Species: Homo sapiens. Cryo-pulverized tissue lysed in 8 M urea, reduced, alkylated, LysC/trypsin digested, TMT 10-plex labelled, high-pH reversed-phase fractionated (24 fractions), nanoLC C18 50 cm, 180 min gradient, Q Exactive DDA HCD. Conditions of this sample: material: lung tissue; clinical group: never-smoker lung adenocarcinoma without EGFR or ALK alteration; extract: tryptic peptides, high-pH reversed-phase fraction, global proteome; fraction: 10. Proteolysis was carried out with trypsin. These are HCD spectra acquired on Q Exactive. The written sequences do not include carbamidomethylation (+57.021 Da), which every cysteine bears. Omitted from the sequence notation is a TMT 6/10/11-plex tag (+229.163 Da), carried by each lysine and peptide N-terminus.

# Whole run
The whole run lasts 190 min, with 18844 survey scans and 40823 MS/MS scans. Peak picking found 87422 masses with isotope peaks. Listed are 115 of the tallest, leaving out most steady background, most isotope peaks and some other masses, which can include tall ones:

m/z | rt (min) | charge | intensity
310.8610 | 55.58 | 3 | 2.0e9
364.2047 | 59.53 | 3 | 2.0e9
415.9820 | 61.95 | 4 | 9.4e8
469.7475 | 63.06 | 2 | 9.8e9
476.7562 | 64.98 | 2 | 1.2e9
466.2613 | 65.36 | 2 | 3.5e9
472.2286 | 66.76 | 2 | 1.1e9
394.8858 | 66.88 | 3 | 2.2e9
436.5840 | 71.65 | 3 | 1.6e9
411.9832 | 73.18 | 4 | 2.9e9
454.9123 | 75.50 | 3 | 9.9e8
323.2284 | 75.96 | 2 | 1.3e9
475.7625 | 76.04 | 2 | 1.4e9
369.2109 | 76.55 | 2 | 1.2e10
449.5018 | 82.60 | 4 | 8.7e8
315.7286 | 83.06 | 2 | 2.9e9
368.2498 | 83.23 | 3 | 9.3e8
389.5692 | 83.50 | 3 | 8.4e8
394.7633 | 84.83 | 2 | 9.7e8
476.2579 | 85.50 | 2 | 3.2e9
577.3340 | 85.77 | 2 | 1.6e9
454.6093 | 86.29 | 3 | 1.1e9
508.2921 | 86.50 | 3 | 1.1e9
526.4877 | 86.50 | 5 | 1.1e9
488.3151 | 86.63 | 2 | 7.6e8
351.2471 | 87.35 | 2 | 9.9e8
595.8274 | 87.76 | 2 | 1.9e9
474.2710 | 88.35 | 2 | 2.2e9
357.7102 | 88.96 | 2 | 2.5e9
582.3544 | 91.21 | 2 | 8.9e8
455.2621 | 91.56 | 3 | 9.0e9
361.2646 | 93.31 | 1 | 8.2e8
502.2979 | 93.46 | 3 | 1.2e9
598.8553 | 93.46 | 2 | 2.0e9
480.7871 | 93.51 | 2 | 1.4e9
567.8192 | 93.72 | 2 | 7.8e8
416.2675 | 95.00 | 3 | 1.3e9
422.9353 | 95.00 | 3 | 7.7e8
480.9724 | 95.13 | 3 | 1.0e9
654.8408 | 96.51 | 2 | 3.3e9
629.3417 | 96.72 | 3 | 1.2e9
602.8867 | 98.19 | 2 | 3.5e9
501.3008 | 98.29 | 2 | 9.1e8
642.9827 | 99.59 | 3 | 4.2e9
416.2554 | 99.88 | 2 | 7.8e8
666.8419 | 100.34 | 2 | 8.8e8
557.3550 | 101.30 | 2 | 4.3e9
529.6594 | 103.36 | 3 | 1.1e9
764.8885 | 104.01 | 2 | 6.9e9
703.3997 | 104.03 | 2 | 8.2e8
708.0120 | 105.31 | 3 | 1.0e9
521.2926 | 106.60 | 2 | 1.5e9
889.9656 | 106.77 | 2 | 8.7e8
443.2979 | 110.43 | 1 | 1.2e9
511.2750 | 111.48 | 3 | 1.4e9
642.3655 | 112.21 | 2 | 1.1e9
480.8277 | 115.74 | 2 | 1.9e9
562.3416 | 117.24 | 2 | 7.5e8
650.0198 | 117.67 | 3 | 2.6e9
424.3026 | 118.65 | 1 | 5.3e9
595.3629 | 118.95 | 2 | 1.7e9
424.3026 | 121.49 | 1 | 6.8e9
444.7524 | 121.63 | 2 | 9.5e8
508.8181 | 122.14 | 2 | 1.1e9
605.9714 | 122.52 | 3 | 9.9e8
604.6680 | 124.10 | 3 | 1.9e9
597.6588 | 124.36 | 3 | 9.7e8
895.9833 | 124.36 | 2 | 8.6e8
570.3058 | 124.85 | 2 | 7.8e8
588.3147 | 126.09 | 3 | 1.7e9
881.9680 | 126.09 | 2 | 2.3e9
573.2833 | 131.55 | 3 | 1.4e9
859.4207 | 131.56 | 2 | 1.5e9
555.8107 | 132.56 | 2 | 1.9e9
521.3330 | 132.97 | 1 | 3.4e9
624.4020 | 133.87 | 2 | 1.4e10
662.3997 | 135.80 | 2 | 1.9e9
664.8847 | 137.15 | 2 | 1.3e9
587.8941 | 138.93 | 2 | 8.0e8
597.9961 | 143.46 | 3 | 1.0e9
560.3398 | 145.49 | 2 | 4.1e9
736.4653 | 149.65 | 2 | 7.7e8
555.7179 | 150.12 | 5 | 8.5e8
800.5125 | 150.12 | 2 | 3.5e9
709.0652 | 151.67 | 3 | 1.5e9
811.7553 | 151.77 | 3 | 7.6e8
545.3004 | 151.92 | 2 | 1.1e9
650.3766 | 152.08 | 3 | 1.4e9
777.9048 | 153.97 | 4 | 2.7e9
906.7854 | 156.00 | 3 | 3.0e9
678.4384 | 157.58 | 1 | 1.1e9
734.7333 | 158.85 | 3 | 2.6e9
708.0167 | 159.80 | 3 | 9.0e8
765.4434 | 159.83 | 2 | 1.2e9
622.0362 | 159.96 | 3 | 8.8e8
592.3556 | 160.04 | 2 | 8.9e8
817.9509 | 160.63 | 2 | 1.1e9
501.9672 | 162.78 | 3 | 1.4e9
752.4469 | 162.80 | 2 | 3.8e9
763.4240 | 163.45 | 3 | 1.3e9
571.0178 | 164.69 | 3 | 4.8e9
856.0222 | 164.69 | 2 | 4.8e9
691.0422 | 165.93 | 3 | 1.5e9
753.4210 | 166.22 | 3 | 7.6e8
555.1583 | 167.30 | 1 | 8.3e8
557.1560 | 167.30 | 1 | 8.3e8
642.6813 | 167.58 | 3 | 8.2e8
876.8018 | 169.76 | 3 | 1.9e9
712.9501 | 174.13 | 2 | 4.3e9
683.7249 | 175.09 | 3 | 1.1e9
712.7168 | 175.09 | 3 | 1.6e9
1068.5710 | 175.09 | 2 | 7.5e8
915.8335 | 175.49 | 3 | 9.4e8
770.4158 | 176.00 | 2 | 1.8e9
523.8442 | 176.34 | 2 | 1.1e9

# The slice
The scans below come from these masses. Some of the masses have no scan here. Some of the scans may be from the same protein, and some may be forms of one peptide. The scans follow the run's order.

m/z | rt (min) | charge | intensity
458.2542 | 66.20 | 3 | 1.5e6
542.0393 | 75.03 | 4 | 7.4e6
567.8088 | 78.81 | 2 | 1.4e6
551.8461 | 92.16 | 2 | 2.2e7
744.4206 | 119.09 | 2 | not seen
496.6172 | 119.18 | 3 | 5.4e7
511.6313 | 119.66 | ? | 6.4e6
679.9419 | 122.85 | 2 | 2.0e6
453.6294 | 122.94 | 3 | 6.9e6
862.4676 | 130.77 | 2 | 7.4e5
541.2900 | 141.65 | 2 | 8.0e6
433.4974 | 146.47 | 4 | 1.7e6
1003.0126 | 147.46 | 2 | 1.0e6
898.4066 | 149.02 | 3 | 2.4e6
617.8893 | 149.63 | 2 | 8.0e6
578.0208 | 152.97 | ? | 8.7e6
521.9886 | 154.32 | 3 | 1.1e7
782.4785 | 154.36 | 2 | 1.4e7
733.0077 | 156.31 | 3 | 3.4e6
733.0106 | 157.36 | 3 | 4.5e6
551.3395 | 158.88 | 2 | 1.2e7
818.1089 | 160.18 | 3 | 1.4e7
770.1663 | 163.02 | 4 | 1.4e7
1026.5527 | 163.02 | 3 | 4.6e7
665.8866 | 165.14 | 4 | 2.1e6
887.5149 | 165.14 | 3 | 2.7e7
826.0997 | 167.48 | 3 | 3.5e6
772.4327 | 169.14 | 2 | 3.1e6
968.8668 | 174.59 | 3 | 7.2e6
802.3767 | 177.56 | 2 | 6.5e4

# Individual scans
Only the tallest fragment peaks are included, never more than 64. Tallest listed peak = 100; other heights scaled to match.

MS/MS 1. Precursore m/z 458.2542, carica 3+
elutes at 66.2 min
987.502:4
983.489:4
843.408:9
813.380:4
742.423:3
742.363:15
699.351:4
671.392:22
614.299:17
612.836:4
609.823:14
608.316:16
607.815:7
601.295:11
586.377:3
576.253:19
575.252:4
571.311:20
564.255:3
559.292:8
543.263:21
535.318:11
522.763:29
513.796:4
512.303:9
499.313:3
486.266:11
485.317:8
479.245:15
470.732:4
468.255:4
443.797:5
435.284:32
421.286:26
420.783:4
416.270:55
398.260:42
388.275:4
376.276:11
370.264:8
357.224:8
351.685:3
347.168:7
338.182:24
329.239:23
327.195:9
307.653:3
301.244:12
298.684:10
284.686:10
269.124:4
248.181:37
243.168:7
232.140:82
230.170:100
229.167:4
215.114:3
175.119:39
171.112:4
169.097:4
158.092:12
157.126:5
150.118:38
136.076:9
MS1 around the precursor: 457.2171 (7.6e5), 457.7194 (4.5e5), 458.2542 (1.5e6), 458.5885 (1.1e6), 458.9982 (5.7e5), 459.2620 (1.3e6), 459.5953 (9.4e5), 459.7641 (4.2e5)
Best hit: VSPTGAAGRDGR
Assignment confidence: very strong
Peak assignments: 158.092 [y1-NH3]; 175.119 [y1]; 215.114 [y2-NH3]; 230.170 [tag ion]; 232.140 [y2]; 301.244 [a1]; 307.653 [y6-NH3(2+)]; 329.239 [b1]; 347.168 [y3]; 351.685 [y7(2+)]; 388.275 [a2]; 398.260 [b2-H2O]; 416.270 [b2]; 470.732 [y10-NH3(2+)]; 479.245 [y10(2+)]; 513.796 [b9(2+)]; 522.763 [y11(2+)]; 543.263 [y5-NH3]; 571.311 [b10(2+)]; 614.299 [y6-NH3]; 671.392 [b5]; 742.363 [y8-NH3]; 742.423 [b6]; 843.408 [y9-NH3]

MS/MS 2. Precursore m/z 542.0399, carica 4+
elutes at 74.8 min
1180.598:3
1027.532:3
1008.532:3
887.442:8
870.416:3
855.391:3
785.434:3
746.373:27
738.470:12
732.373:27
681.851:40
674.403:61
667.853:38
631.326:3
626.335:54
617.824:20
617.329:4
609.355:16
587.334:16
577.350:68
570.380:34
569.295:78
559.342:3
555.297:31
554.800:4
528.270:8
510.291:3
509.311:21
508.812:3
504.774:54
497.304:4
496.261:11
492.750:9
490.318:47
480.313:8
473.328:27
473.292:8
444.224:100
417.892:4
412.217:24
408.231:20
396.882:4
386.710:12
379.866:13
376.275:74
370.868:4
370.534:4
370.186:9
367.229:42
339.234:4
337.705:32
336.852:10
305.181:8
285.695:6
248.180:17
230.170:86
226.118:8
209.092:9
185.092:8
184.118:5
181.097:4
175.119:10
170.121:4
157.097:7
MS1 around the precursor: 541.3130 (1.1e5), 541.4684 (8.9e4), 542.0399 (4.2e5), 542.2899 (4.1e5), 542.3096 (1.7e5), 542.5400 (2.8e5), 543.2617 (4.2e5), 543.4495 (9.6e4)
Best hit: HLEQRDEPQEPSNK
Assignment confidence: very strong
Peak assignments: 157.097 [PS-CO internal]; 184.118 [b1(2+)]; 185.092 [PS internal]; 226.118 [PQ internal]; 230.170 [tag ion]; 305.181 [b3(2+)]; 336.852 [b6(3+)]; 337.705 [y4(2+)]; 339.234 [a1]; 367.229 [b1]; 376.275 [y1]; 379.866 [b7(3+)]; 412.217 [b8(3+)]; 473.292 [y2-NH3]; 480.313 [b2]; 490.318 [y2]; 496.261 [b6-NH3(2+)]; 504.774 [b6(2+)]; 559.342 [y3-H2O]; 569.295 [b7(2+)]; 577.350 [y3]; 609.355 [b3]; 617.824 [b8(2+)]; 674.403 [y4]; 681.851 [b9(2+)]; 746.373 [b10(2+)]; 785.434 [y5-H2O]; 1008.532 [b6]

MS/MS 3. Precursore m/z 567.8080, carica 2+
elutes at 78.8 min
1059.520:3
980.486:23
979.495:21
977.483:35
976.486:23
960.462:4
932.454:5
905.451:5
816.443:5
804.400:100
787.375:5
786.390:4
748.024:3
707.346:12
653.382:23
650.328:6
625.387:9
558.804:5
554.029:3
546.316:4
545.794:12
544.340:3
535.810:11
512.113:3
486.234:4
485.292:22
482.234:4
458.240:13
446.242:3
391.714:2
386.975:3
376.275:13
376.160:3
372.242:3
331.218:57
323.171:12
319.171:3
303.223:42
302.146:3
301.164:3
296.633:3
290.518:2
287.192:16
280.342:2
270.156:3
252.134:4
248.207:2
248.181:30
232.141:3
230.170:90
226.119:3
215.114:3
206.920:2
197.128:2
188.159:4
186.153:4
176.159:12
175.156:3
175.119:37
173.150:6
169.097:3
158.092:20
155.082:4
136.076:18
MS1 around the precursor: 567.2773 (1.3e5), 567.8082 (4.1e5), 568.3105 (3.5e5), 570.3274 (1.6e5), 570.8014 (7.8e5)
Best hit: TPGPAYSGR
Assignment confidence: very strong
Peak assignments: 136.076 [immonium Y]; 155.082 [PG internal]; 158.092 [y1-NH3]; 169.097 [PA internal]; 175.119 [y1]; 215.114 [y2-NH3]; 226.119 [GPA internal]; 230.170 [tag ion]; 232.141 [y2]; 252.134 [PGP internal]; 301.164 [y3-H2O]; 302.146 [y3-NH3]; 303.223 [a1]; 319.171 [y3]; 323.171 [PGPA internal]; 331.218 [b1]; 482.234 [y4]; 485.292 [b3]; 486.234 [PGPAY internal]; 558.804 [parent-H2O(2+)]; 625.387 [a5]; 650.328 [y6]; 653.382 [b5]; 707.346 [y7]; 786.390 [y8-H2O]; 787.375 [y8-NH3]; 804.400 [y8]; 816.443 [b6]

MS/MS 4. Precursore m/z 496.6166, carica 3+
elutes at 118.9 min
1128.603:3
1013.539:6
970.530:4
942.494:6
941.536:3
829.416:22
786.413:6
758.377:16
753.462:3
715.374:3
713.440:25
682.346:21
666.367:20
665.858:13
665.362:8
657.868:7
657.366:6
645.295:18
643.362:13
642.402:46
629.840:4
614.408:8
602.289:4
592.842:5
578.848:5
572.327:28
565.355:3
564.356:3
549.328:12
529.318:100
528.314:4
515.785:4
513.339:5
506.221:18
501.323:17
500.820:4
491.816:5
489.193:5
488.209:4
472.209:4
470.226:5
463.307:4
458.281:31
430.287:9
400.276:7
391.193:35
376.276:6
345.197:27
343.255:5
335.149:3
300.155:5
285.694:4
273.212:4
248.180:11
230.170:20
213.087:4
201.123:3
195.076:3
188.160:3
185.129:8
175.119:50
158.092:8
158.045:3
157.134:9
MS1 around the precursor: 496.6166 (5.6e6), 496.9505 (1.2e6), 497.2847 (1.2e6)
Best hit: DLALAIRDSER
Assignment confidence: very strong
Peak assignments: 157.134 [LA-CO internal]; 158.092 [y1-NH3]; 175.119 [y1]; 185.129 [LA internal]; 230.170 [tag ion]; 345.197 [b1]; 391.193 [y3]; 430.287 [a2]; 458.281 [b2]; 488.209 [y4-H2O]; 489.193 [y4-NH3]; 491.816 [b7(2+)]; 501.323 [a3]; 506.221 [y4]; 515.785 [y9(2+)]; 529.318 [b3]; 549.328 [b8(2+)]; 572.327 [y10(2+)]; 592.842 [b9(2+)]; 614.408 [a4]; 642.402 [b4]; 645.295 [y5-NH3]; 657.366 [b10(2+)]; 657.868 [b10(2+) iso1]; 713.440 [b5]; 758.377 [y6-NH3]; 829.416 [y7-NH3]; 942.494 [y8-NH3]; 1013.539 [y9-NH3]

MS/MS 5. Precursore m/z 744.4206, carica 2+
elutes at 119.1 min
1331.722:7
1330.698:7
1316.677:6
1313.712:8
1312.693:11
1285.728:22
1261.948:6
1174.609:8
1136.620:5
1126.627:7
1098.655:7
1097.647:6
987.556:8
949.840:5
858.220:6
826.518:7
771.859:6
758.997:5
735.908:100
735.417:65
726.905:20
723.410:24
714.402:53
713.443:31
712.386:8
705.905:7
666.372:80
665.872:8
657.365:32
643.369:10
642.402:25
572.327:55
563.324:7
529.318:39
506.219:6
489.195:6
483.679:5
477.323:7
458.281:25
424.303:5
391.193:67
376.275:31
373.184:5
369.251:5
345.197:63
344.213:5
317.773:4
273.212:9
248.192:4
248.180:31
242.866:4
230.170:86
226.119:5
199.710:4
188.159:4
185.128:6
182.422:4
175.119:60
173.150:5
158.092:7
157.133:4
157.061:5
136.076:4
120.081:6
Same neutral mass as scan 4, in a different charge state and at about the same time. The peaks in common include scan 4's b3, b4, b5, b10(2+), y1, y3, y4 and y10(2+).
Best hit: DLALAIRDSER
Assignment confidence: very strong
Peak assignments: 157.133 [LA-CO internal]; 158.092 [y1-NH3]; 175.119 [y1]; 185.128 [LA internal]; 230.170 [tag ion]; 345.197 [b1]; 369.251 [LALA internal]; 373.184 [y3-H2O]; 391.193 [y3]; 458.281 [b2]; 489.195 [y4-NH3]; 506.219 [y4]; 529.318 [b3]; 563.324 [y10-H2O(2+)]; 572.327 [y10(2+)]; 642.402 [b4]; 657.365 [b10(2+)]; 713.443 [b5]; 735.417 [parent-H2O(2+)]; 735.908 [parent-NH3(2+)]; 826.518 [b6]; 1097.647 [b8]; 1098.655 [b8 iso1]; 1126.627 [y10-NH3]

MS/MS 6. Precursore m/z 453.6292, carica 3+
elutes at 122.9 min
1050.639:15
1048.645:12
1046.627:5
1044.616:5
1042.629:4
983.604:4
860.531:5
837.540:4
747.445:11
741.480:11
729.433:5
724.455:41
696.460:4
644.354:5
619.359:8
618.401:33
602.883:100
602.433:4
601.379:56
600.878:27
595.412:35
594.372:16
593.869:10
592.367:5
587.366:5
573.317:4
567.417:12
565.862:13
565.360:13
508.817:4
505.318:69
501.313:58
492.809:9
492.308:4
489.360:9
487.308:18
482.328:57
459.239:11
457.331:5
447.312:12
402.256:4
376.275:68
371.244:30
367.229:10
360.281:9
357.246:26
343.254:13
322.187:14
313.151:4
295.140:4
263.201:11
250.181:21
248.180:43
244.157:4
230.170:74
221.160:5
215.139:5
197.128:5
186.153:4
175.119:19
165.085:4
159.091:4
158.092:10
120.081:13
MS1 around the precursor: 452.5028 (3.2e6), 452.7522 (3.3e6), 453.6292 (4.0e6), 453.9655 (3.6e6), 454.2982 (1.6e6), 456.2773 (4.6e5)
Best hit: LRLELEK
Assignment confidence: strong
Peak assignments: 230.170 [tag ion]; 244.157 [y2-H2O(2+)]; 250.181 [b2(2+)]; 343.254 [b1]; 371.244 [b4(2+)]; 376.275 [y1]; 482.328 [b2-NH3]; 487.308 [y2-H2O]; 492.308 [b6(2+)]; 505.318 [y2]; 508.817 [y6(2+)]; 595.412 [b3-NH3]; 601.379 [y3-NH3]; 618.401 [y3]; 724.455 [b4-NH3]; 729.433 [y4-H2O]; 741.480 [b4]; 747.445 [y4]; 837.540 [b5-NH3]; 860.531 [y5]; 983.604 [b6]

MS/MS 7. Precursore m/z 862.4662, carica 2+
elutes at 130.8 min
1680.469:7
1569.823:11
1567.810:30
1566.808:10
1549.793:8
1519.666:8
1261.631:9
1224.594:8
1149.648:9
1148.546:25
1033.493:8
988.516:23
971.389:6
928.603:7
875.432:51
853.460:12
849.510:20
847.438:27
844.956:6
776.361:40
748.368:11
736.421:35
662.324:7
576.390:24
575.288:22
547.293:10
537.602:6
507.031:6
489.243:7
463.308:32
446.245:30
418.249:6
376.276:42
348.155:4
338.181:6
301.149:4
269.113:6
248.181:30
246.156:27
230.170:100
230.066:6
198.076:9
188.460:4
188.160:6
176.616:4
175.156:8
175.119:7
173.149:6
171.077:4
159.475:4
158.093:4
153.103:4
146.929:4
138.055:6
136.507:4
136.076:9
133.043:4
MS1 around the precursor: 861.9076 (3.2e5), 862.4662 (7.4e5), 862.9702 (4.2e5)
Best hit: SEESNVLCLSK
Assignment confidence: very strong
Peak assignments: 133.043 [immonium C(cam)]; 230.170 [tag ion]; 301.149 [SNV internal]; 376.276 [y1]; 418.249 [a2]; 446.245 [b2]; 463.308 [y2]; 547.293 [a3]; 575.288 [b3]; 576.390 [y3]; 662.324 [b4]; 736.421 [y4]; 748.368 [a5]; 776.361 [b5]; 847.438 [a6]; 849.510 [y5]; 853.460 [parent-H2O(2+)]; 875.432 [b6]; 988.516 [b7]; 1148.546 [b8]; 1149.648 [y8]; 1261.631 [b9]

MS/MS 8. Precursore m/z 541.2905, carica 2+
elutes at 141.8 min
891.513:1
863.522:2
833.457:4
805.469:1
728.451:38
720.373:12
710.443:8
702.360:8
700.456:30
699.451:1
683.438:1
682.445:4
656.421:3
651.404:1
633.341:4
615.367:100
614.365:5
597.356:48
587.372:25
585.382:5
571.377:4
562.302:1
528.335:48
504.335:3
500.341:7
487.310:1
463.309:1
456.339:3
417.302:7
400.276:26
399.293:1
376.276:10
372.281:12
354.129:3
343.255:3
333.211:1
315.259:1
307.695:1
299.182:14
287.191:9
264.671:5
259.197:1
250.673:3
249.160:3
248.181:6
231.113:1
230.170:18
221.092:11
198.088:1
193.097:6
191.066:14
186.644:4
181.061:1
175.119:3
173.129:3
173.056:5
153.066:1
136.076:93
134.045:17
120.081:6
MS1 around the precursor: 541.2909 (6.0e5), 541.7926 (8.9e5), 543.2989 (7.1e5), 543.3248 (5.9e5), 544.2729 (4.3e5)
Best hit: GIQSLYGD
Assignment confidence: very strong
Peak assignments: 134.045 [y1]; 136.076 [immonium Y]; 173.056 [y2-H2O]; 191.066 [y2]; 193.097 [YG-CO internal]; 221.092 [YG internal]; 230.170 [tag ion]; 259.197 [a1]; 287.191 [b1]; 354.129 [y3]; 372.281 [a2]; 400.276 [b2]; 500.341 [a3]; 528.335 [b3]; 587.372 [a4]; 597.356 [b4-H2O]; 615.367 [b4]; 700.456 [a5]; 710.443 [b5-H2O]; 728.451 [b5]; 863.522 [a6]; 891.513 [b6]

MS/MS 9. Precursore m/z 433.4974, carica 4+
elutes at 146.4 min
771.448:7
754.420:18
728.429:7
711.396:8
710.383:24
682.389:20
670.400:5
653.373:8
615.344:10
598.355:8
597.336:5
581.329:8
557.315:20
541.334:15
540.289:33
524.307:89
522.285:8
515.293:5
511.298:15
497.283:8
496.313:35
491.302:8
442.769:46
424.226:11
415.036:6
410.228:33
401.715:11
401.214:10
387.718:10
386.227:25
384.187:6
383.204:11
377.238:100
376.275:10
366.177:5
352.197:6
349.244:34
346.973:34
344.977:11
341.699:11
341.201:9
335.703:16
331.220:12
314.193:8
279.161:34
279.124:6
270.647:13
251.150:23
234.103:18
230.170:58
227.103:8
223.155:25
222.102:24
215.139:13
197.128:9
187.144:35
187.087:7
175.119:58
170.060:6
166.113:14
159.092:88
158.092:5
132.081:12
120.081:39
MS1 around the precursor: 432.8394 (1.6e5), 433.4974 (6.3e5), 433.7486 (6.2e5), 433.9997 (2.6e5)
Best hit: FFWHLTLPERR
Assignment confidence: very strong
Peak assignments: 120.081 [immonium F]; 158.092 [y1-NH3]; 159.092 [immonium W]; 166.113 [y2(2+)]; 175.119 [y1]; 187.144 [LT-CO internal]; 197.128 [LT-H2O internal]; 215.139 [LT internal]; 223.155 [HL-CO internal]; 227.103 [PE internal]; 230.170 [tag ion]; 251.150 [HL internal]; 270.647 [y4-NH3(2+)]; 279.161 [y4(2+)]; 314.193 [y2-NH3]; 331.220 [y2]; 335.703 [y5(2+)]; 341.201 [y8(3+)]; 349.244 [a1]; 352.197 [HLT internal]; 377.238 [b1]; 383.204 [PER internal]; 386.227 [y6(2+)]; 424.226 [b4(2+)]; 442.769 [y7(2+)]; 496.313 [a2]; 511.298 [y8(2+)]; 522.285 [b6-H2O(2+)]; 524.307 [b2]; 540.289 [y4-NH3]; 557.315 [y4]; 653.373 [y5-NH3]; 670.400 [y5]; 682.389 [a3]; 710.383 [b3]; 754.420 [y6-NH3]; 771.448 [y6]

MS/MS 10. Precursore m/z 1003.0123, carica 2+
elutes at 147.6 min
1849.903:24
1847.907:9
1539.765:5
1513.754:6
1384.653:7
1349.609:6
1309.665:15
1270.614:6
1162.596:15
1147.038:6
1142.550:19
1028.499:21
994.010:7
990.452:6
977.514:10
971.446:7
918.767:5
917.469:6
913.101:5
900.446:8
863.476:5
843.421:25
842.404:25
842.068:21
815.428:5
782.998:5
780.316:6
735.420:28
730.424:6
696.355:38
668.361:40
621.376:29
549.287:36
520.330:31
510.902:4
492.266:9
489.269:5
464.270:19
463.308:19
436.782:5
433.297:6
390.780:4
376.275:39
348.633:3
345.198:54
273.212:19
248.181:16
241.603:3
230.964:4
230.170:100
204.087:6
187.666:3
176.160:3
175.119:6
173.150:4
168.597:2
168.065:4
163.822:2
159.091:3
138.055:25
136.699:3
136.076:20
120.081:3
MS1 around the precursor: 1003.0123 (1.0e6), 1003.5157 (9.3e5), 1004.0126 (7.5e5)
Best hit: DFGFFGQNQNTGSK
Assignment confidence: very strong
Peak assignments: 120.081 [immonium F]; 230.170 [tag ion]; 345.198 [b1]; 376.275 [y1]; 463.308 [y2]; 464.270 [a2]; 489.269 [y7(2+)]; 492.266 [b2]; 520.330 [y3]; 549.287 [b3]; 621.376 [y4]; 668.361 [a4]; 696.355 [b4]; 735.420 [y5]; 815.428 [a5]; 843.421 [b5]; 863.476 [y6]; 900.446 [b6]; 977.514 [y7]; 994.010 [parent-H2O(2+)]; 1028.499 [b7]; 1142.550 [b8]; 1162.596 [y9]; 1270.614 [b9]; 1309.665 [y10]; 1384.653 [b10]; 1513.754 [y12]

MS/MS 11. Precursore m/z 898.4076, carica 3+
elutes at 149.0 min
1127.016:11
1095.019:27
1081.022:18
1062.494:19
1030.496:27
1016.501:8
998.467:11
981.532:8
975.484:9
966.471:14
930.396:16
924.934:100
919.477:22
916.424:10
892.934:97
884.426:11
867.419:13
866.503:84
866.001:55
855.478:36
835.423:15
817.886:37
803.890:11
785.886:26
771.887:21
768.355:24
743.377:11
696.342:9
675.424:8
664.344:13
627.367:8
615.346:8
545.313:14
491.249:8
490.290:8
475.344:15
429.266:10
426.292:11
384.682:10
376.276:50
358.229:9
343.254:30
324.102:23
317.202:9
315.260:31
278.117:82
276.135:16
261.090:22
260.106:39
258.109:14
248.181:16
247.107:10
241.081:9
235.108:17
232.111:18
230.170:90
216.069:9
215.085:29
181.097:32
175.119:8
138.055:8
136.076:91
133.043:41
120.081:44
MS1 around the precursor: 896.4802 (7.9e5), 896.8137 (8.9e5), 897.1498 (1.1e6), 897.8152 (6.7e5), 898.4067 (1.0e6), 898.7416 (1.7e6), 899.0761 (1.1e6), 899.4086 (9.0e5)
Best hit: LM(+15.99)SNLDSNRDNEVDFQEYCV
Assignment confidence: very strong
Peak assignments: 120.081 [immonium F]; 133.043 [immonium C(cam)]; 136.076 [immonium Y]; 230.170 [tag ion]; 260.106 [y2-H2O]; 278.117 [y2]; 315.260 [a1]; 343.254 [b1]; 426.292 [b2-CH4SO]; 490.290 [b2]; 627.367 [b4-CH4SO]; 696.342 [b10(2+)]; 817.886 [b12(2+)]; 855.478 [b6-CH4SO]; 867.419 [b13(2+)]; 916.424 [b14-NH3(2+)]; 919.477 [b6]; 924.934 [b14(2+)]; 998.467 [b15(2+)]; 1062.494 [b16(2+)]; 1127.016 [b17(2+)]

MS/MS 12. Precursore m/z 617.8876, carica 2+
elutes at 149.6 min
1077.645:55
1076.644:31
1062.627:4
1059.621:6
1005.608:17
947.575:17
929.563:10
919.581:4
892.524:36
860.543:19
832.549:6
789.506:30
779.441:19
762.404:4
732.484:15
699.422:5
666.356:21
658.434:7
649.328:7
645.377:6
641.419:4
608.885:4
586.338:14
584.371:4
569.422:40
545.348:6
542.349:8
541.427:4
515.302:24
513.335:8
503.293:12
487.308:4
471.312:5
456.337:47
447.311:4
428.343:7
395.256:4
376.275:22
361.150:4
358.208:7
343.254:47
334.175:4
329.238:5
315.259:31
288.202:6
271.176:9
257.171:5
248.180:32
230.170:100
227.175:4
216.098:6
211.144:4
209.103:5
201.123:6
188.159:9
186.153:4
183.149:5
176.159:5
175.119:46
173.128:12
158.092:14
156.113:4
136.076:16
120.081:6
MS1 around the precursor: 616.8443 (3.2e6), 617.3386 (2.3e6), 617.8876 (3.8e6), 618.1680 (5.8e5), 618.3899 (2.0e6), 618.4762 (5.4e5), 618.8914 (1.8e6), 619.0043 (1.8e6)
Best hit: LLIYGASIR
Assignment confidence: very strong
Peak assignments: 136.076 [immonium Y]; 158.092 [y1-NH3]; 173.128 [SI-CO internal]; 175.119 [y1]; 201.123 [SI internal]; 216.098 [GAS internal]; 227.175 [LI internal]; 230.170 [tag ion]; 271.176 [y2-NH3]; 288.202 [y2]; 315.259 [a1]; 334.175 [IYG internal]; 343.254 [b1]; 358.208 [y3-NH3]; 428.343 [a2]; 456.337 [b2]; 503.293 [y5]; 541.427 [a3]; 569.422 [b3]; 608.885 [parent-H2O(2+)]; 649.328 [y6-NH3]; 666.356 [y6]; 732.484 [b4]; 779.441 [y7]; 789.506 [b5]; 832.549 [a6]; 860.543 [b6]; 892.524 [y8]; 919.581 [a7]; 929.563 [b7-H2O]; 947.575 [b7]

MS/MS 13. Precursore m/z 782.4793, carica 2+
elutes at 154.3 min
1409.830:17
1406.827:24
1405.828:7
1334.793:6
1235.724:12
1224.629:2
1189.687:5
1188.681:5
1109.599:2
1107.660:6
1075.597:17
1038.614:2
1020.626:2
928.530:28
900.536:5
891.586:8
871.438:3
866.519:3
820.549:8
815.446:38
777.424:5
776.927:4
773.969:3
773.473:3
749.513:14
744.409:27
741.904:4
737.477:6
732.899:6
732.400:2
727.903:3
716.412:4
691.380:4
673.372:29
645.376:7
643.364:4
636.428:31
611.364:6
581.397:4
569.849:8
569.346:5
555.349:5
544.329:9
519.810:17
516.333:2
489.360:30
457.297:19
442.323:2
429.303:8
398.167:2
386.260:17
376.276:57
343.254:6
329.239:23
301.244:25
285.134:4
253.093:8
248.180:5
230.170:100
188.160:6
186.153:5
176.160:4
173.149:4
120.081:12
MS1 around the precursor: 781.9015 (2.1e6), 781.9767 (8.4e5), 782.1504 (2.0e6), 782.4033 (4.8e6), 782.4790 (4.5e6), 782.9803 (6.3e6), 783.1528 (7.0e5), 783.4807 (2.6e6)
Best hit: VGASEAALFLK
Assignment confidence: very strong
Peak assignments: 120.081 [immonium F]; 230.170 [tag ion]; 301.244 [a1]; 329.239 [b1]; 376.276 [y1]; 386.260 [b2]; 429.303 [a3]; 457.297 [b3]; 489.360 [y2]; 516.333 [a4]; 544.329 [b4]; 636.428 [y3]; 645.376 [a5]; 673.372 [b5]; 716.412 [a6]; 744.409 [b6]; 749.513 [y4]; 773.473 [parent-H2O(2+)]; 773.969 [parent-NH3(2+)]; 815.446 [b7]; 820.549 [y5]; 891.586 [y6]; 900.536 [a8]; 928.530 [b8]; 1020.626 [y7]; 1075.597 [b9]; 1107.660 [y8]; 1188.681 [b10]; 1189.687 [b10 iso1]; 1235.724 [y10]

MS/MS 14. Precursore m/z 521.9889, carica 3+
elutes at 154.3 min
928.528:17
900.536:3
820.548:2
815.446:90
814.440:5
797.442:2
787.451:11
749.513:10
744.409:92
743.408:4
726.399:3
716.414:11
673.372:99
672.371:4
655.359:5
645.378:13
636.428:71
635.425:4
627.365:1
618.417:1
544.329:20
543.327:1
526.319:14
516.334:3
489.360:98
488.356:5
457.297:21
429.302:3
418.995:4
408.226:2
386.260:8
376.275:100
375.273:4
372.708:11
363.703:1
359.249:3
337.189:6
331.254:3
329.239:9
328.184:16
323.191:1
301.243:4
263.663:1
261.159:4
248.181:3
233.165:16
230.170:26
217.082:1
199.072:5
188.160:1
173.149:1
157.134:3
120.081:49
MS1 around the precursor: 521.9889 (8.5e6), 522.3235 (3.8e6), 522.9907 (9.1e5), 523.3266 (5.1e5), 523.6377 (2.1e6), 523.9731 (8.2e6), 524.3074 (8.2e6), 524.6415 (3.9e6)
Same neutral mass as scan 13, in a different charge state and at about the same time. The peaks in common include that scan's b6, b7, b8, y1, y2, y3, y4 and y5.
Best hit: VGASEAALFLK
Assignment confidence: very strong
Peak assignments: 120.081 [immonium F]; 199.072 [SE-H2O internal]; 217.082 [SE internal]; 230.170 [tag ion]; 233.165 [LF-CO internal]; 261.159 [LF internal]; 301.243 [a1]; 329.239 [b1]; 359.249 [y1-NH3]; 376.275 [y1]; 386.260 [b2]; 429.302 [a3]; 457.297 [b3]; 489.360 [y2]; 516.334 [a4]; 526.319 [b4-H2O]; 544.329 [b4]; 618.417 [y3-H2O]; 636.428 [y3]; 645.378 [a5]; 655.359 [b5-H2O]; 673.372 [b5]; 716.414 [a6]; 726.399 [b6-H2O]; 744.409 [b6]; 749.513 [y4]; 787.451 [a7]; 797.442 [b7-H2O]; 815.446 [b7]; 820.548 [y5]; 900.536 [a8]; 928.528 [b8]

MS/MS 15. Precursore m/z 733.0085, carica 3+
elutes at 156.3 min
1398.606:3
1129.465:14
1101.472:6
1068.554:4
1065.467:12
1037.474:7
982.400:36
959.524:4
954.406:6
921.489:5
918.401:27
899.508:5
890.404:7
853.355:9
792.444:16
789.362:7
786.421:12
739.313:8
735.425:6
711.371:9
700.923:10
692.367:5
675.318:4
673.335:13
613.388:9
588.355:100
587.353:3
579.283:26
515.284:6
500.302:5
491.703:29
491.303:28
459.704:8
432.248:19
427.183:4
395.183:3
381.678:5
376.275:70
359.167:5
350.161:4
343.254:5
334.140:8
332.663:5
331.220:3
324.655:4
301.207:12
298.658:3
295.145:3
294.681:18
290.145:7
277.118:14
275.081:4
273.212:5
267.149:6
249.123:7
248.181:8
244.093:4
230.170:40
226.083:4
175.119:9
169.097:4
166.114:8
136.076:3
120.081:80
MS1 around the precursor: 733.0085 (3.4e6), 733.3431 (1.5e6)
Best hit: AMM(+15.99)CNEFFEGFPDK
Assignment confidence: very strong
Peak assignments: 120.081 [immonium F]; 226.083 [NE-H2O internal]; 230.170 [tag ion]; 244.093 [NE internal]; 249.123 [EF-CO internal]; 267.149 [FF-CO internal]; 273.212 [a1]; 275.081 [CN internal]; 277.118 [EF internal]; 294.681 [y3(2+)]; 295.145 [FF internal]; 301.207 [b1]; 334.140 [FEG internal]; 376.275 [y1]; 432.248 [b2]; 491.303 [y2]; 515.284 [b3-CH4SO]; 579.283 [b3]; 588.355 [y3]; 675.318 [b4-CH4SO]; 735.425 [y4]; 739.313 [b4]; 789.362 [b5-CH4SO]; 792.444 [y5]; 853.355 [b5]; 918.401 [b6-CH4SO]; 921.489 [y6]; 954.406 [a6]; 982.400 [b6]; 1065.467 [b7-CH4SO]; 1068.554 [y7]; 1101.472 [a7]; 1129.465 [b7]; 1398.606 [b10-CH4SO]

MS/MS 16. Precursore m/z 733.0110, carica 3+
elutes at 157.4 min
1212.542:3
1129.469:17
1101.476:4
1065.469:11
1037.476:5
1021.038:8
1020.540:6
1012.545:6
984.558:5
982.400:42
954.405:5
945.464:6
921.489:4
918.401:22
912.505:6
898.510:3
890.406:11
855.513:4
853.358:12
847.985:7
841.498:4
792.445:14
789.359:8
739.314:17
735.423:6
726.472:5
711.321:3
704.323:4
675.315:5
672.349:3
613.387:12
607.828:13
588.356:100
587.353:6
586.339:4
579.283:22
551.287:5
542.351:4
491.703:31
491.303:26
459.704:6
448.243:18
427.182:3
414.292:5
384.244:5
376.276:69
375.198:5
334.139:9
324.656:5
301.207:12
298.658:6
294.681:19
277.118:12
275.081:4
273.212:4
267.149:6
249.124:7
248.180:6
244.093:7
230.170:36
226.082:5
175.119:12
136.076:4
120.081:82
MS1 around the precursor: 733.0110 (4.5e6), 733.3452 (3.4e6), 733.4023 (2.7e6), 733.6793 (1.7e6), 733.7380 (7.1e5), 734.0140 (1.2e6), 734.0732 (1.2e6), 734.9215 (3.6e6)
The same precursor as scan 15. A modification may sit on another residue here, which would move the fragments between the two sites. The peaks in common include that scan's b7, y1, y2, y3, y3(2+), y4, y5 and y6.
Best hit: AM(+15.99)MCNEFFEGFPDK
Assignment confidence: very strong
Peak assignments: 120.081 [immonium F]; 226.082 [NE-H2O internal]; 230.170 [tag ion]; 244.093 [NE internal]; 249.124 [EF-CO internal]; 273.212 [a1]; 275.081 [CN internal]; 277.118 [EF internal]; 294.681 [y3(2+)]; 301.207 [b1]; 334.139 [FEG internal]; 376.276 [y1]; 384.244 [b2-CH4SO]; 448.243 [b2]; 491.303 [y2]; 551.287 [a3]; 579.283 [b3]; 588.356 [y3]; 675.315 [b4-CH4SO]; 711.321 [a4]; 735.423 [y4]; 739.314 [b4]; 789.359 [b5-CH4SO]; 792.445 [y5]; 853.358 [b5]; 918.401 [b6-CH4SO]; 921.489 [y6]; 954.405 [a6]; 982.400 [b6]; 1065.469 [b7-CH4SO]; 1101.476 [a7]; 1129.469 [b7]; 1212.542 [b8-CH4SO]

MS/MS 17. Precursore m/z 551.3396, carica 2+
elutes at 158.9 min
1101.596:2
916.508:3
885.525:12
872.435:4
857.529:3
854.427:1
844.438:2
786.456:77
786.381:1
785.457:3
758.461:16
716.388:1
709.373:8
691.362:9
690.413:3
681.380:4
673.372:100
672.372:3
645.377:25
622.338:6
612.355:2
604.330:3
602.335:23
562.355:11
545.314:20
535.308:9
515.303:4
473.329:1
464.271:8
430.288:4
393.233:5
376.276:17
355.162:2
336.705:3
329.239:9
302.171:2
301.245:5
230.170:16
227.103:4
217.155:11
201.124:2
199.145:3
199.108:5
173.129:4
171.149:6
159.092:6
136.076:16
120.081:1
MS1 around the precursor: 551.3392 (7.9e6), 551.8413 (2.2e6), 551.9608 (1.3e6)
Best hit: VTDGALVVV
Assignment confidence: very strong
Peak assignments: 199.145 [y2-H2O]; 217.155 [y2]; 230.170 [tag ion]; 301.245 [a1]; 329.239 [b1]; 430.288 [b2]; 545.314 [b3]; 602.335 [b4]; 645.377 [a5]; 673.372 [b5]; 758.461 [a6]; 786.456 [b6]; 857.529 [a7]; 885.525 [b7]

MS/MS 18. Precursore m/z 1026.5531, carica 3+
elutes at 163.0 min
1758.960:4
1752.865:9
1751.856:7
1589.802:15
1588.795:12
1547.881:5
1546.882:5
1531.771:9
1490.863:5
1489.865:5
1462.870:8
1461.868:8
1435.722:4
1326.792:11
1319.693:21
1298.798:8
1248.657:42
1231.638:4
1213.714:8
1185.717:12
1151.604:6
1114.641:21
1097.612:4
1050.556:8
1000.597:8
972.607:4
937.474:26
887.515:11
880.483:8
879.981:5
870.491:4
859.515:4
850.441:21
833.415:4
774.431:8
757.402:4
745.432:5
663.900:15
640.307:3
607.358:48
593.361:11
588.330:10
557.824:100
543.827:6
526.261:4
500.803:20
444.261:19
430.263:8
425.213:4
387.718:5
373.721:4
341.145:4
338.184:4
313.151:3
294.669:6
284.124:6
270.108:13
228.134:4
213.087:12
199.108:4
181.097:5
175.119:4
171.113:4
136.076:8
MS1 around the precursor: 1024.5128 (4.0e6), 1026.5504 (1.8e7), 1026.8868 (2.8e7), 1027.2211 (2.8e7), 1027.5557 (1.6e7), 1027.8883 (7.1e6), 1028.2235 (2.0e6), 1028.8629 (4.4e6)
Best hit: RSDSVILNVLYGPDAPTISPLNTSYR
Assignment confidence: very strong
Peak assignments: 136.076 [immonium Y]; 171.113 [PT-CO internal]; 175.119 [y1]; 181.097 [PT-H2O internal]; 199.108 [PT internal]; 213.087 [PD internal]; 228.134 [LN internal]; 270.108 [GPD internal]; 284.124 [PDA internal]; 294.669 [b3(2+)]; 338.184 [y2]; 341.145 [GPDA internal]; 387.718 [b5(2+)]; 425.213 [y3]; 444.261 [b6(2+)]; 500.803 [b7(2+)]; 526.261 [y4]; 557.824 [b8(2+)]; 588.330 [b3]; 607.358 [b9(2+)]; 640.307 [y5]; 663.900 [b10(2+)]; 745.432 [b11(2+)]; 757.402 [b5-NH3]; 774.431 [b5]; 833.415 [y7-NH3]; 850.441 [y7]; 859.515 [a6]; 870.491 [b6-NH3]; 879.981 [b14(2+)]; 880.483 [b14(2+) iso1]; 887.515 [b6]; 937.474 [y8]; 972.607 [a7]; 1000.597 [b7]; 1050.556 [y9]; 1097.612 [b8-NH3]; 1114.641 [b8]; 1151.604 [y10]; 1185.717 [a9]; 1213.714 [b9]; 1231.638 [y11-NH3]; 1248.657 [y11]; 1298.798 [a10]; 1319.693 [y12]; 1326.792 [b10]; 1461.868 [a11]; 1462.870 [a11 iso1]; 1489.865 [b11]; 1490.863 [b11 iso1]; 1531.771 [y14]; 1546.882 [b12]; 1547.881 [b12 iso1]; 1588.795 [y15]; 1589.802 [y15 iso1]; 1751.856 [y16]; 1752.865 [y16 iso1]; 1758.960 [b14]

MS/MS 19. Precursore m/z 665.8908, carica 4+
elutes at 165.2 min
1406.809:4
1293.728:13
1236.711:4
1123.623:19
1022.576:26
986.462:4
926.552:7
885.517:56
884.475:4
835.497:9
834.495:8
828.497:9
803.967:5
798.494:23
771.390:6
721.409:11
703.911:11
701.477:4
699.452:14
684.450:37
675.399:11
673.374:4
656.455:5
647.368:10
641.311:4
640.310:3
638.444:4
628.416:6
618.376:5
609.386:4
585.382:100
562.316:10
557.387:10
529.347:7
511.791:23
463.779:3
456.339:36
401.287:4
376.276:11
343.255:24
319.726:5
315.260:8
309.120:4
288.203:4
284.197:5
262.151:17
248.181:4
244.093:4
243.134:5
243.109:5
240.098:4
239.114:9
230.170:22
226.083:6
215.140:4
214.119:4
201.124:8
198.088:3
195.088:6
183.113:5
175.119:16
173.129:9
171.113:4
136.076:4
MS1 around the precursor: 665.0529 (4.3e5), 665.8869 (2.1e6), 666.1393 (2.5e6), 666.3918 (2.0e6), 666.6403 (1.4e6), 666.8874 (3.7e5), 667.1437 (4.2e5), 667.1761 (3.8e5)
Best hit: LLEVNQQSLLGLTHGEAVQLLR
Assignment confidence: very strong
Peak assignments: 171.113 [LG internal]; 173.129 [SL-CO internal]; 175.119 [y1]; 183.113 [SL-H2O internal]; 195.088 [HG internal]; 201.124 [SL internal]; 214.119 [VN internal]; 215.140 [LT internal]; 230.170 [tag ion]; 239.114 [TH internal]; 243.109 [NQ internal]; 243.134 [LE internal]; 284.197 [LLG internal]; 288.203 [y2]; 315.260 [a1]; 343.255 [b1]; 401.287 [y3]; 456.339 [b2]; 511.791 [y9(2+)]; 529.347 [y4]; 557.387 [a3]; 562.316 [y10(2+)]; 585.382 [b3]; 628.416 [y5]; 647.368 [y12(2+)]; 656.455 [a4]; 684.450 [b4]; 699.452 [y6]; 703.911 [y13(2+)]; 798.494 [b5]; 803.967 [y15(2+)]; 828.497 [y7]; 885.517 [y8]; 926.552 [b6]; 1022.576 [y9]; 1123.623 [y10]; 1236.711 [y11]; 1293.728 [y12]; 1406.809 [y13]
Likely co-fragmented peptide: YTLNILEEIGGGQK/3 at m/z 665.05, with 376.276 [y1]; 618.376 [y4]; 675.399 [y5]; 721.409 [b4]; 834.495 [b5]

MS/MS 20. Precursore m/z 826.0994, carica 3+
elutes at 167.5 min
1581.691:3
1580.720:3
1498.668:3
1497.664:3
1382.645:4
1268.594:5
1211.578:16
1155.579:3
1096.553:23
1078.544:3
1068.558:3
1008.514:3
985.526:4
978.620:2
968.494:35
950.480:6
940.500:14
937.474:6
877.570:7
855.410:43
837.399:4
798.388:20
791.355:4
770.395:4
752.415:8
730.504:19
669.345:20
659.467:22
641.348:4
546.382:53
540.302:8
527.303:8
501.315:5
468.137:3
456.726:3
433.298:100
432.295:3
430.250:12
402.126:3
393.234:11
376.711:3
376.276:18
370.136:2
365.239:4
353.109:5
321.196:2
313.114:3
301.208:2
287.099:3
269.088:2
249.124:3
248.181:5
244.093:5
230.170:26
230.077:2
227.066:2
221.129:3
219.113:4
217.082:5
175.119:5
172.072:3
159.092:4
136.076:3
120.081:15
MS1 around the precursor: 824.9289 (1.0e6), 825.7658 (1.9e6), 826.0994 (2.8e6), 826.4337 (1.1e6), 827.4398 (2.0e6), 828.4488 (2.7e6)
Best hit: YFEEGLQDGNDTFALLGK selected as M+1
Assignment confidence: very strong
Peak assignments: 120.081 [immonium F]; 136.076 [immonium Y]; 172.072 [GN internal]; 217.082 [DT internal]; 219.113 [FA internal]; 221.129 [TF-CO internal]; 230.077 [ND internal]; 230.170 [tag ion]; 244.093 [QD internal]; 249.124 [TF internal]; 287.099 [DGN internal]; 365.239 [a1]; 376.276 [y1]; 393.234 [b1]; 402.126 [DGND internal]; 433.298 [y2]; 540.302 [b2]; 546.382 [y3]; 641.348 [a3]; 659.467 [y4]; 669.345 [b3]; 730.504 [y5]; 770.395 [a4]; 798.388 [b4]; 837.399 [b5-H2O]; 855.410 [b5]; 877.570 [y6]; 940.500 [a6]; 950.480 [b6-H2O]; 968.494 [b6]; 978.620 [y7]; 1068.558 [a7]; 1078.544 [b7-H2O]; 1096.553 [b7]; 1211.578 [b8]; 1268.594 [b9]; 1382.645 [b10]; 1497.664 [b11]; 1498.668 [b11 iso1]; 1580.720 [b12-H2O]; 1581.691 [b12-NH3]

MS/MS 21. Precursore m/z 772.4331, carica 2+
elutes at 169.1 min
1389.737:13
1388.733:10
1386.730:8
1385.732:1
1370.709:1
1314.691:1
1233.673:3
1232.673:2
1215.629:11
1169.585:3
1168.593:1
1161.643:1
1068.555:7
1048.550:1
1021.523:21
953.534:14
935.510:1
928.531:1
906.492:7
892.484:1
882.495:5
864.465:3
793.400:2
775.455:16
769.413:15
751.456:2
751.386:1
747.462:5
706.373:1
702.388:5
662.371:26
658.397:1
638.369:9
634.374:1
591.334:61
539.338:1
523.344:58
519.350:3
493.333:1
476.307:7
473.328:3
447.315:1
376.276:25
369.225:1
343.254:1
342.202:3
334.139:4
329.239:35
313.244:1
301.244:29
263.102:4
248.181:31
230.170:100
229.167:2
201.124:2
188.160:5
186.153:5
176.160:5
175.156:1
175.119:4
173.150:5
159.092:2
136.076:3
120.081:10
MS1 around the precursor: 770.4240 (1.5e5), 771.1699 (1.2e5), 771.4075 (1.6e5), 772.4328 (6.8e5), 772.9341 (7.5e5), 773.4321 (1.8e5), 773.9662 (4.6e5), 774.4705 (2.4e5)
Best hit: VFDAIMN(+0.98)FK
Assignment confidence: very strong
Peak assignments: 120.081 [immonium F]; 230.170 [tag ion]; 263.102 [FD internal]; 301.244 [a1]; 329.239 [b1]; 334.139 [FDA internal]; 376.276 [y1]; 476.307 [b2]; 523.344 [y2]; 591.334 [b3]; 634.374 [a4]; 638.369 [y3]; 662.371 [b4]; 747.462 [a5]; 769.413 [y4]; 775.455 [b5]; 882.495 [y5]; 906.492 [b6]; 953.534 [y6]; 1021.523 [b7]; 1068.555 [y7]; 1168.593 [b8]; 1215.629 [y8]

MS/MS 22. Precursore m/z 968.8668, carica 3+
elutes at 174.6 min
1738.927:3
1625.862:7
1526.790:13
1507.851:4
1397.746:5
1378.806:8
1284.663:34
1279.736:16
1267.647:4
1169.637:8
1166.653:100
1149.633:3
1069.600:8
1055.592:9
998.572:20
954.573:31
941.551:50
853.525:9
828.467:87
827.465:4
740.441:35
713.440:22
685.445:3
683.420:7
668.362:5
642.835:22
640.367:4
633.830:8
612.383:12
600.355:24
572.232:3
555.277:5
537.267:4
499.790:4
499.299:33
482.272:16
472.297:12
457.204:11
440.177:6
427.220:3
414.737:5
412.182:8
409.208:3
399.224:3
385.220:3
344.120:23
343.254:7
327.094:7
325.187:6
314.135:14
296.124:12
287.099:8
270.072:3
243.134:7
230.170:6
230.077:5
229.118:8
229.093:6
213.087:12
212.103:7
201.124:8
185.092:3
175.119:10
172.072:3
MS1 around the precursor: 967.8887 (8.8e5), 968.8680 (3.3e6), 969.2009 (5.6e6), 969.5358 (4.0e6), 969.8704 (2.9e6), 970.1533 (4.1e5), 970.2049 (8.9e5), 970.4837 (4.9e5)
Best hit: LEQLDLGGNDLEVLPDTLGALPNLR
Assignment confidence: very strong
Peak assignments: 172.072 [GN internal]; 175.119 [y1]; 185.092 [PD-CO internal]; 201.124 [LD-CO internal]; 212.103 [PN internal]; 213.087 [PD internal]; 229.093 [GGN internal]; 229.118 [LD internal]; 230.077 [ND internal]; 230.170 [tag ion]; 243.134 [LE internal]; 287.099 [GND internal]; 296.124 [PDT-H2O internal]; 314.135 [PDT internal]; 325.187 [LPN internal]; 343.254 [b1]; 344.120 [GGND internal]; 385.220 [y3-NH3]; 399.224 [LDLG internal]; 427.220 [LPDT internal]; 472.297 [b2]; 482.272 [y4-NH3]; 499.299 [y4]; 555.277 [PDTLGA internal]; 600.355 [b3]; 612.383 [y5]; 640.367 [y12(2+)]; 683.420 [y6]; 685.445 [a4]; 713.440 [b4]; 740.441 [y7]; 828.467 [b5]; 853.525 [y8]; 941.551 [b6]; 954.573 [y9]; 998.572 [b7]; 1055.592 [b8]; 1069.600 [y10]; 1149.633 [y11-NH3]; 1166.653 [y11]; 1169.637 [b9]; 1267.647 [b10-NH3]; 1279.736 [y12]; 1284.663 [b10]; 1378.806 [y13]; 1397.746 [b11]; 1507.851 [y14]; 1526.790 [b12]; 1625.862 [b13]; 1738.927 [b14]

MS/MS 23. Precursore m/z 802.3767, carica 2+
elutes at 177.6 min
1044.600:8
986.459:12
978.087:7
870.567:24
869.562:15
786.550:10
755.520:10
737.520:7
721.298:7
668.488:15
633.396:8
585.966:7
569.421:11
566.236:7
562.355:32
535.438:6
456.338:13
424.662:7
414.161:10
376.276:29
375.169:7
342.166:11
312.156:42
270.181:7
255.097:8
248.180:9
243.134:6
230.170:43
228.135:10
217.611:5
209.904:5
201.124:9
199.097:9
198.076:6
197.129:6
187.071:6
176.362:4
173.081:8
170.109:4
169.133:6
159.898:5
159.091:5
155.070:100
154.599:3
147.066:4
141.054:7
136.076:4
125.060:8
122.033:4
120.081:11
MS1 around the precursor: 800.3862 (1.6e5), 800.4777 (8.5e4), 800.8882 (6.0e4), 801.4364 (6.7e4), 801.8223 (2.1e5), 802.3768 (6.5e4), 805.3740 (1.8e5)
Best hit: unassigned

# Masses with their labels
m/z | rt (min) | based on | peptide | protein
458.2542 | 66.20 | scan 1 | VSPTGAAGRDGR | SCRIB
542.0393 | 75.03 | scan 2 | HLEQRDEPQEPSNK | TPR
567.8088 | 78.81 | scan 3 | TPGPAYSGR | CEACAM5 (or a close relative)
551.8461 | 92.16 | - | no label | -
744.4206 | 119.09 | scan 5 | DLALAIRDSER | CAPG
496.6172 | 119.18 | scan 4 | DLALAIRDSER | CAPG
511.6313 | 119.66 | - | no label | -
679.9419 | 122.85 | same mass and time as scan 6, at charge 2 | LRLELEK | TPR (or a close relative)
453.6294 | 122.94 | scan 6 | LRLELEK | TPR (or a close relative)
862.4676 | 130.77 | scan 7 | SEESNVLCLSK | EEF2
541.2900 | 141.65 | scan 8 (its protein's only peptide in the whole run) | GIQSLYGD | MMP12 (rests on one peptide)
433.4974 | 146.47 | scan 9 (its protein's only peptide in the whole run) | FFWHLTLPERR | CASP6 (rests on one peptide)
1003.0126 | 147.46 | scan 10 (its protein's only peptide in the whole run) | DFGFFGQNQNTGSK | DNAJB9 (rests on one peptide)
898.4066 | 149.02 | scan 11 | LM(+15.99)SNLDSNRDNEVDFQEYCV | S100A4
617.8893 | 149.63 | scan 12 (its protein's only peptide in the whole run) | LLIYGASIR | IGKV3D-15 (rests on one peptide)
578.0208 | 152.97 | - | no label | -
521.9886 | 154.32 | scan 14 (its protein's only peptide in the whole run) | VGASEAALFLK | EPS15L1 (rests on one peptide)
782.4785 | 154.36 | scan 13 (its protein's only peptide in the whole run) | VGASEAALFLK | EPS15L1 (rests on one peptide)
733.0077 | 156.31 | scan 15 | AMM(+15.99)CNEFFEGFPDK | S100A4
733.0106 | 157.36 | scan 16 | AM(+15.99)MCNEFFEGFPDK | S100A4
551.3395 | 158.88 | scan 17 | VTDGALVVV | EEF2
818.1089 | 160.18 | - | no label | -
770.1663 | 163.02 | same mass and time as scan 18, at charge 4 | RSDSVILNVLYGPDAPTISPLNTSYR | CEACAM5
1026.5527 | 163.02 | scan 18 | RSDSVILNVLYGPDAPTISPLNTSYR | CEACAM5
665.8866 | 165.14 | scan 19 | LLEVNQQSLLGLTHGEAVQLLR | SCRIB
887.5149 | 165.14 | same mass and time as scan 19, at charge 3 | LLEVNQQSLLGLTHGEAVQLLR | SCRIB
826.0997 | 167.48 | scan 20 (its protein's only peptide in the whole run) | YFEEGLQDGNDTFALLGK selected as M+1 | TTC21B (rests on one peptide)
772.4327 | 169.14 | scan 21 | VFDAIMN(+0.98)FK | EEF2
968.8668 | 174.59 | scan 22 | LEQLDLGGNDLEVLPDTLGALPNLR | SCRIB
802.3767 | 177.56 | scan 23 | no label | -

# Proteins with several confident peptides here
- Scans 1, 19 and 22: 3 peptides of Protein scribble homolog (SCRIB, Q14160). These scans cover residues 176-200, 1139-1150 and 1157-1178 of its 1655 residues.
- Scans 2 and 6: 2 peptides of Nucleoprotein TPR (TPR, P12270). These scans cover residues 78-84 and 1624-1637 of its 2363 residues. 1 of the peptides could also come from a close relative.
- Scans 3 and 18: 2 peptides of Cell adhesion molecule CEACAM5 (CEACAM5, P06731). These scans cover residues 90-98 and 225-250 of its 702 residues. 1 of the peptides could also come from a close relative.
- Scans 7, 17 and 21: 3 peptides of Elongation factor 2 (EEF2, P13639). These scans cover residues 121-129, 300-308 and 584-594 of its 858 residues.
- Scans 11, 15 and 16: 2 peptides of Protein S100-A4 (S100A4, P26447). These scans cover residues 58-77 and 83-96 of its 101 residues.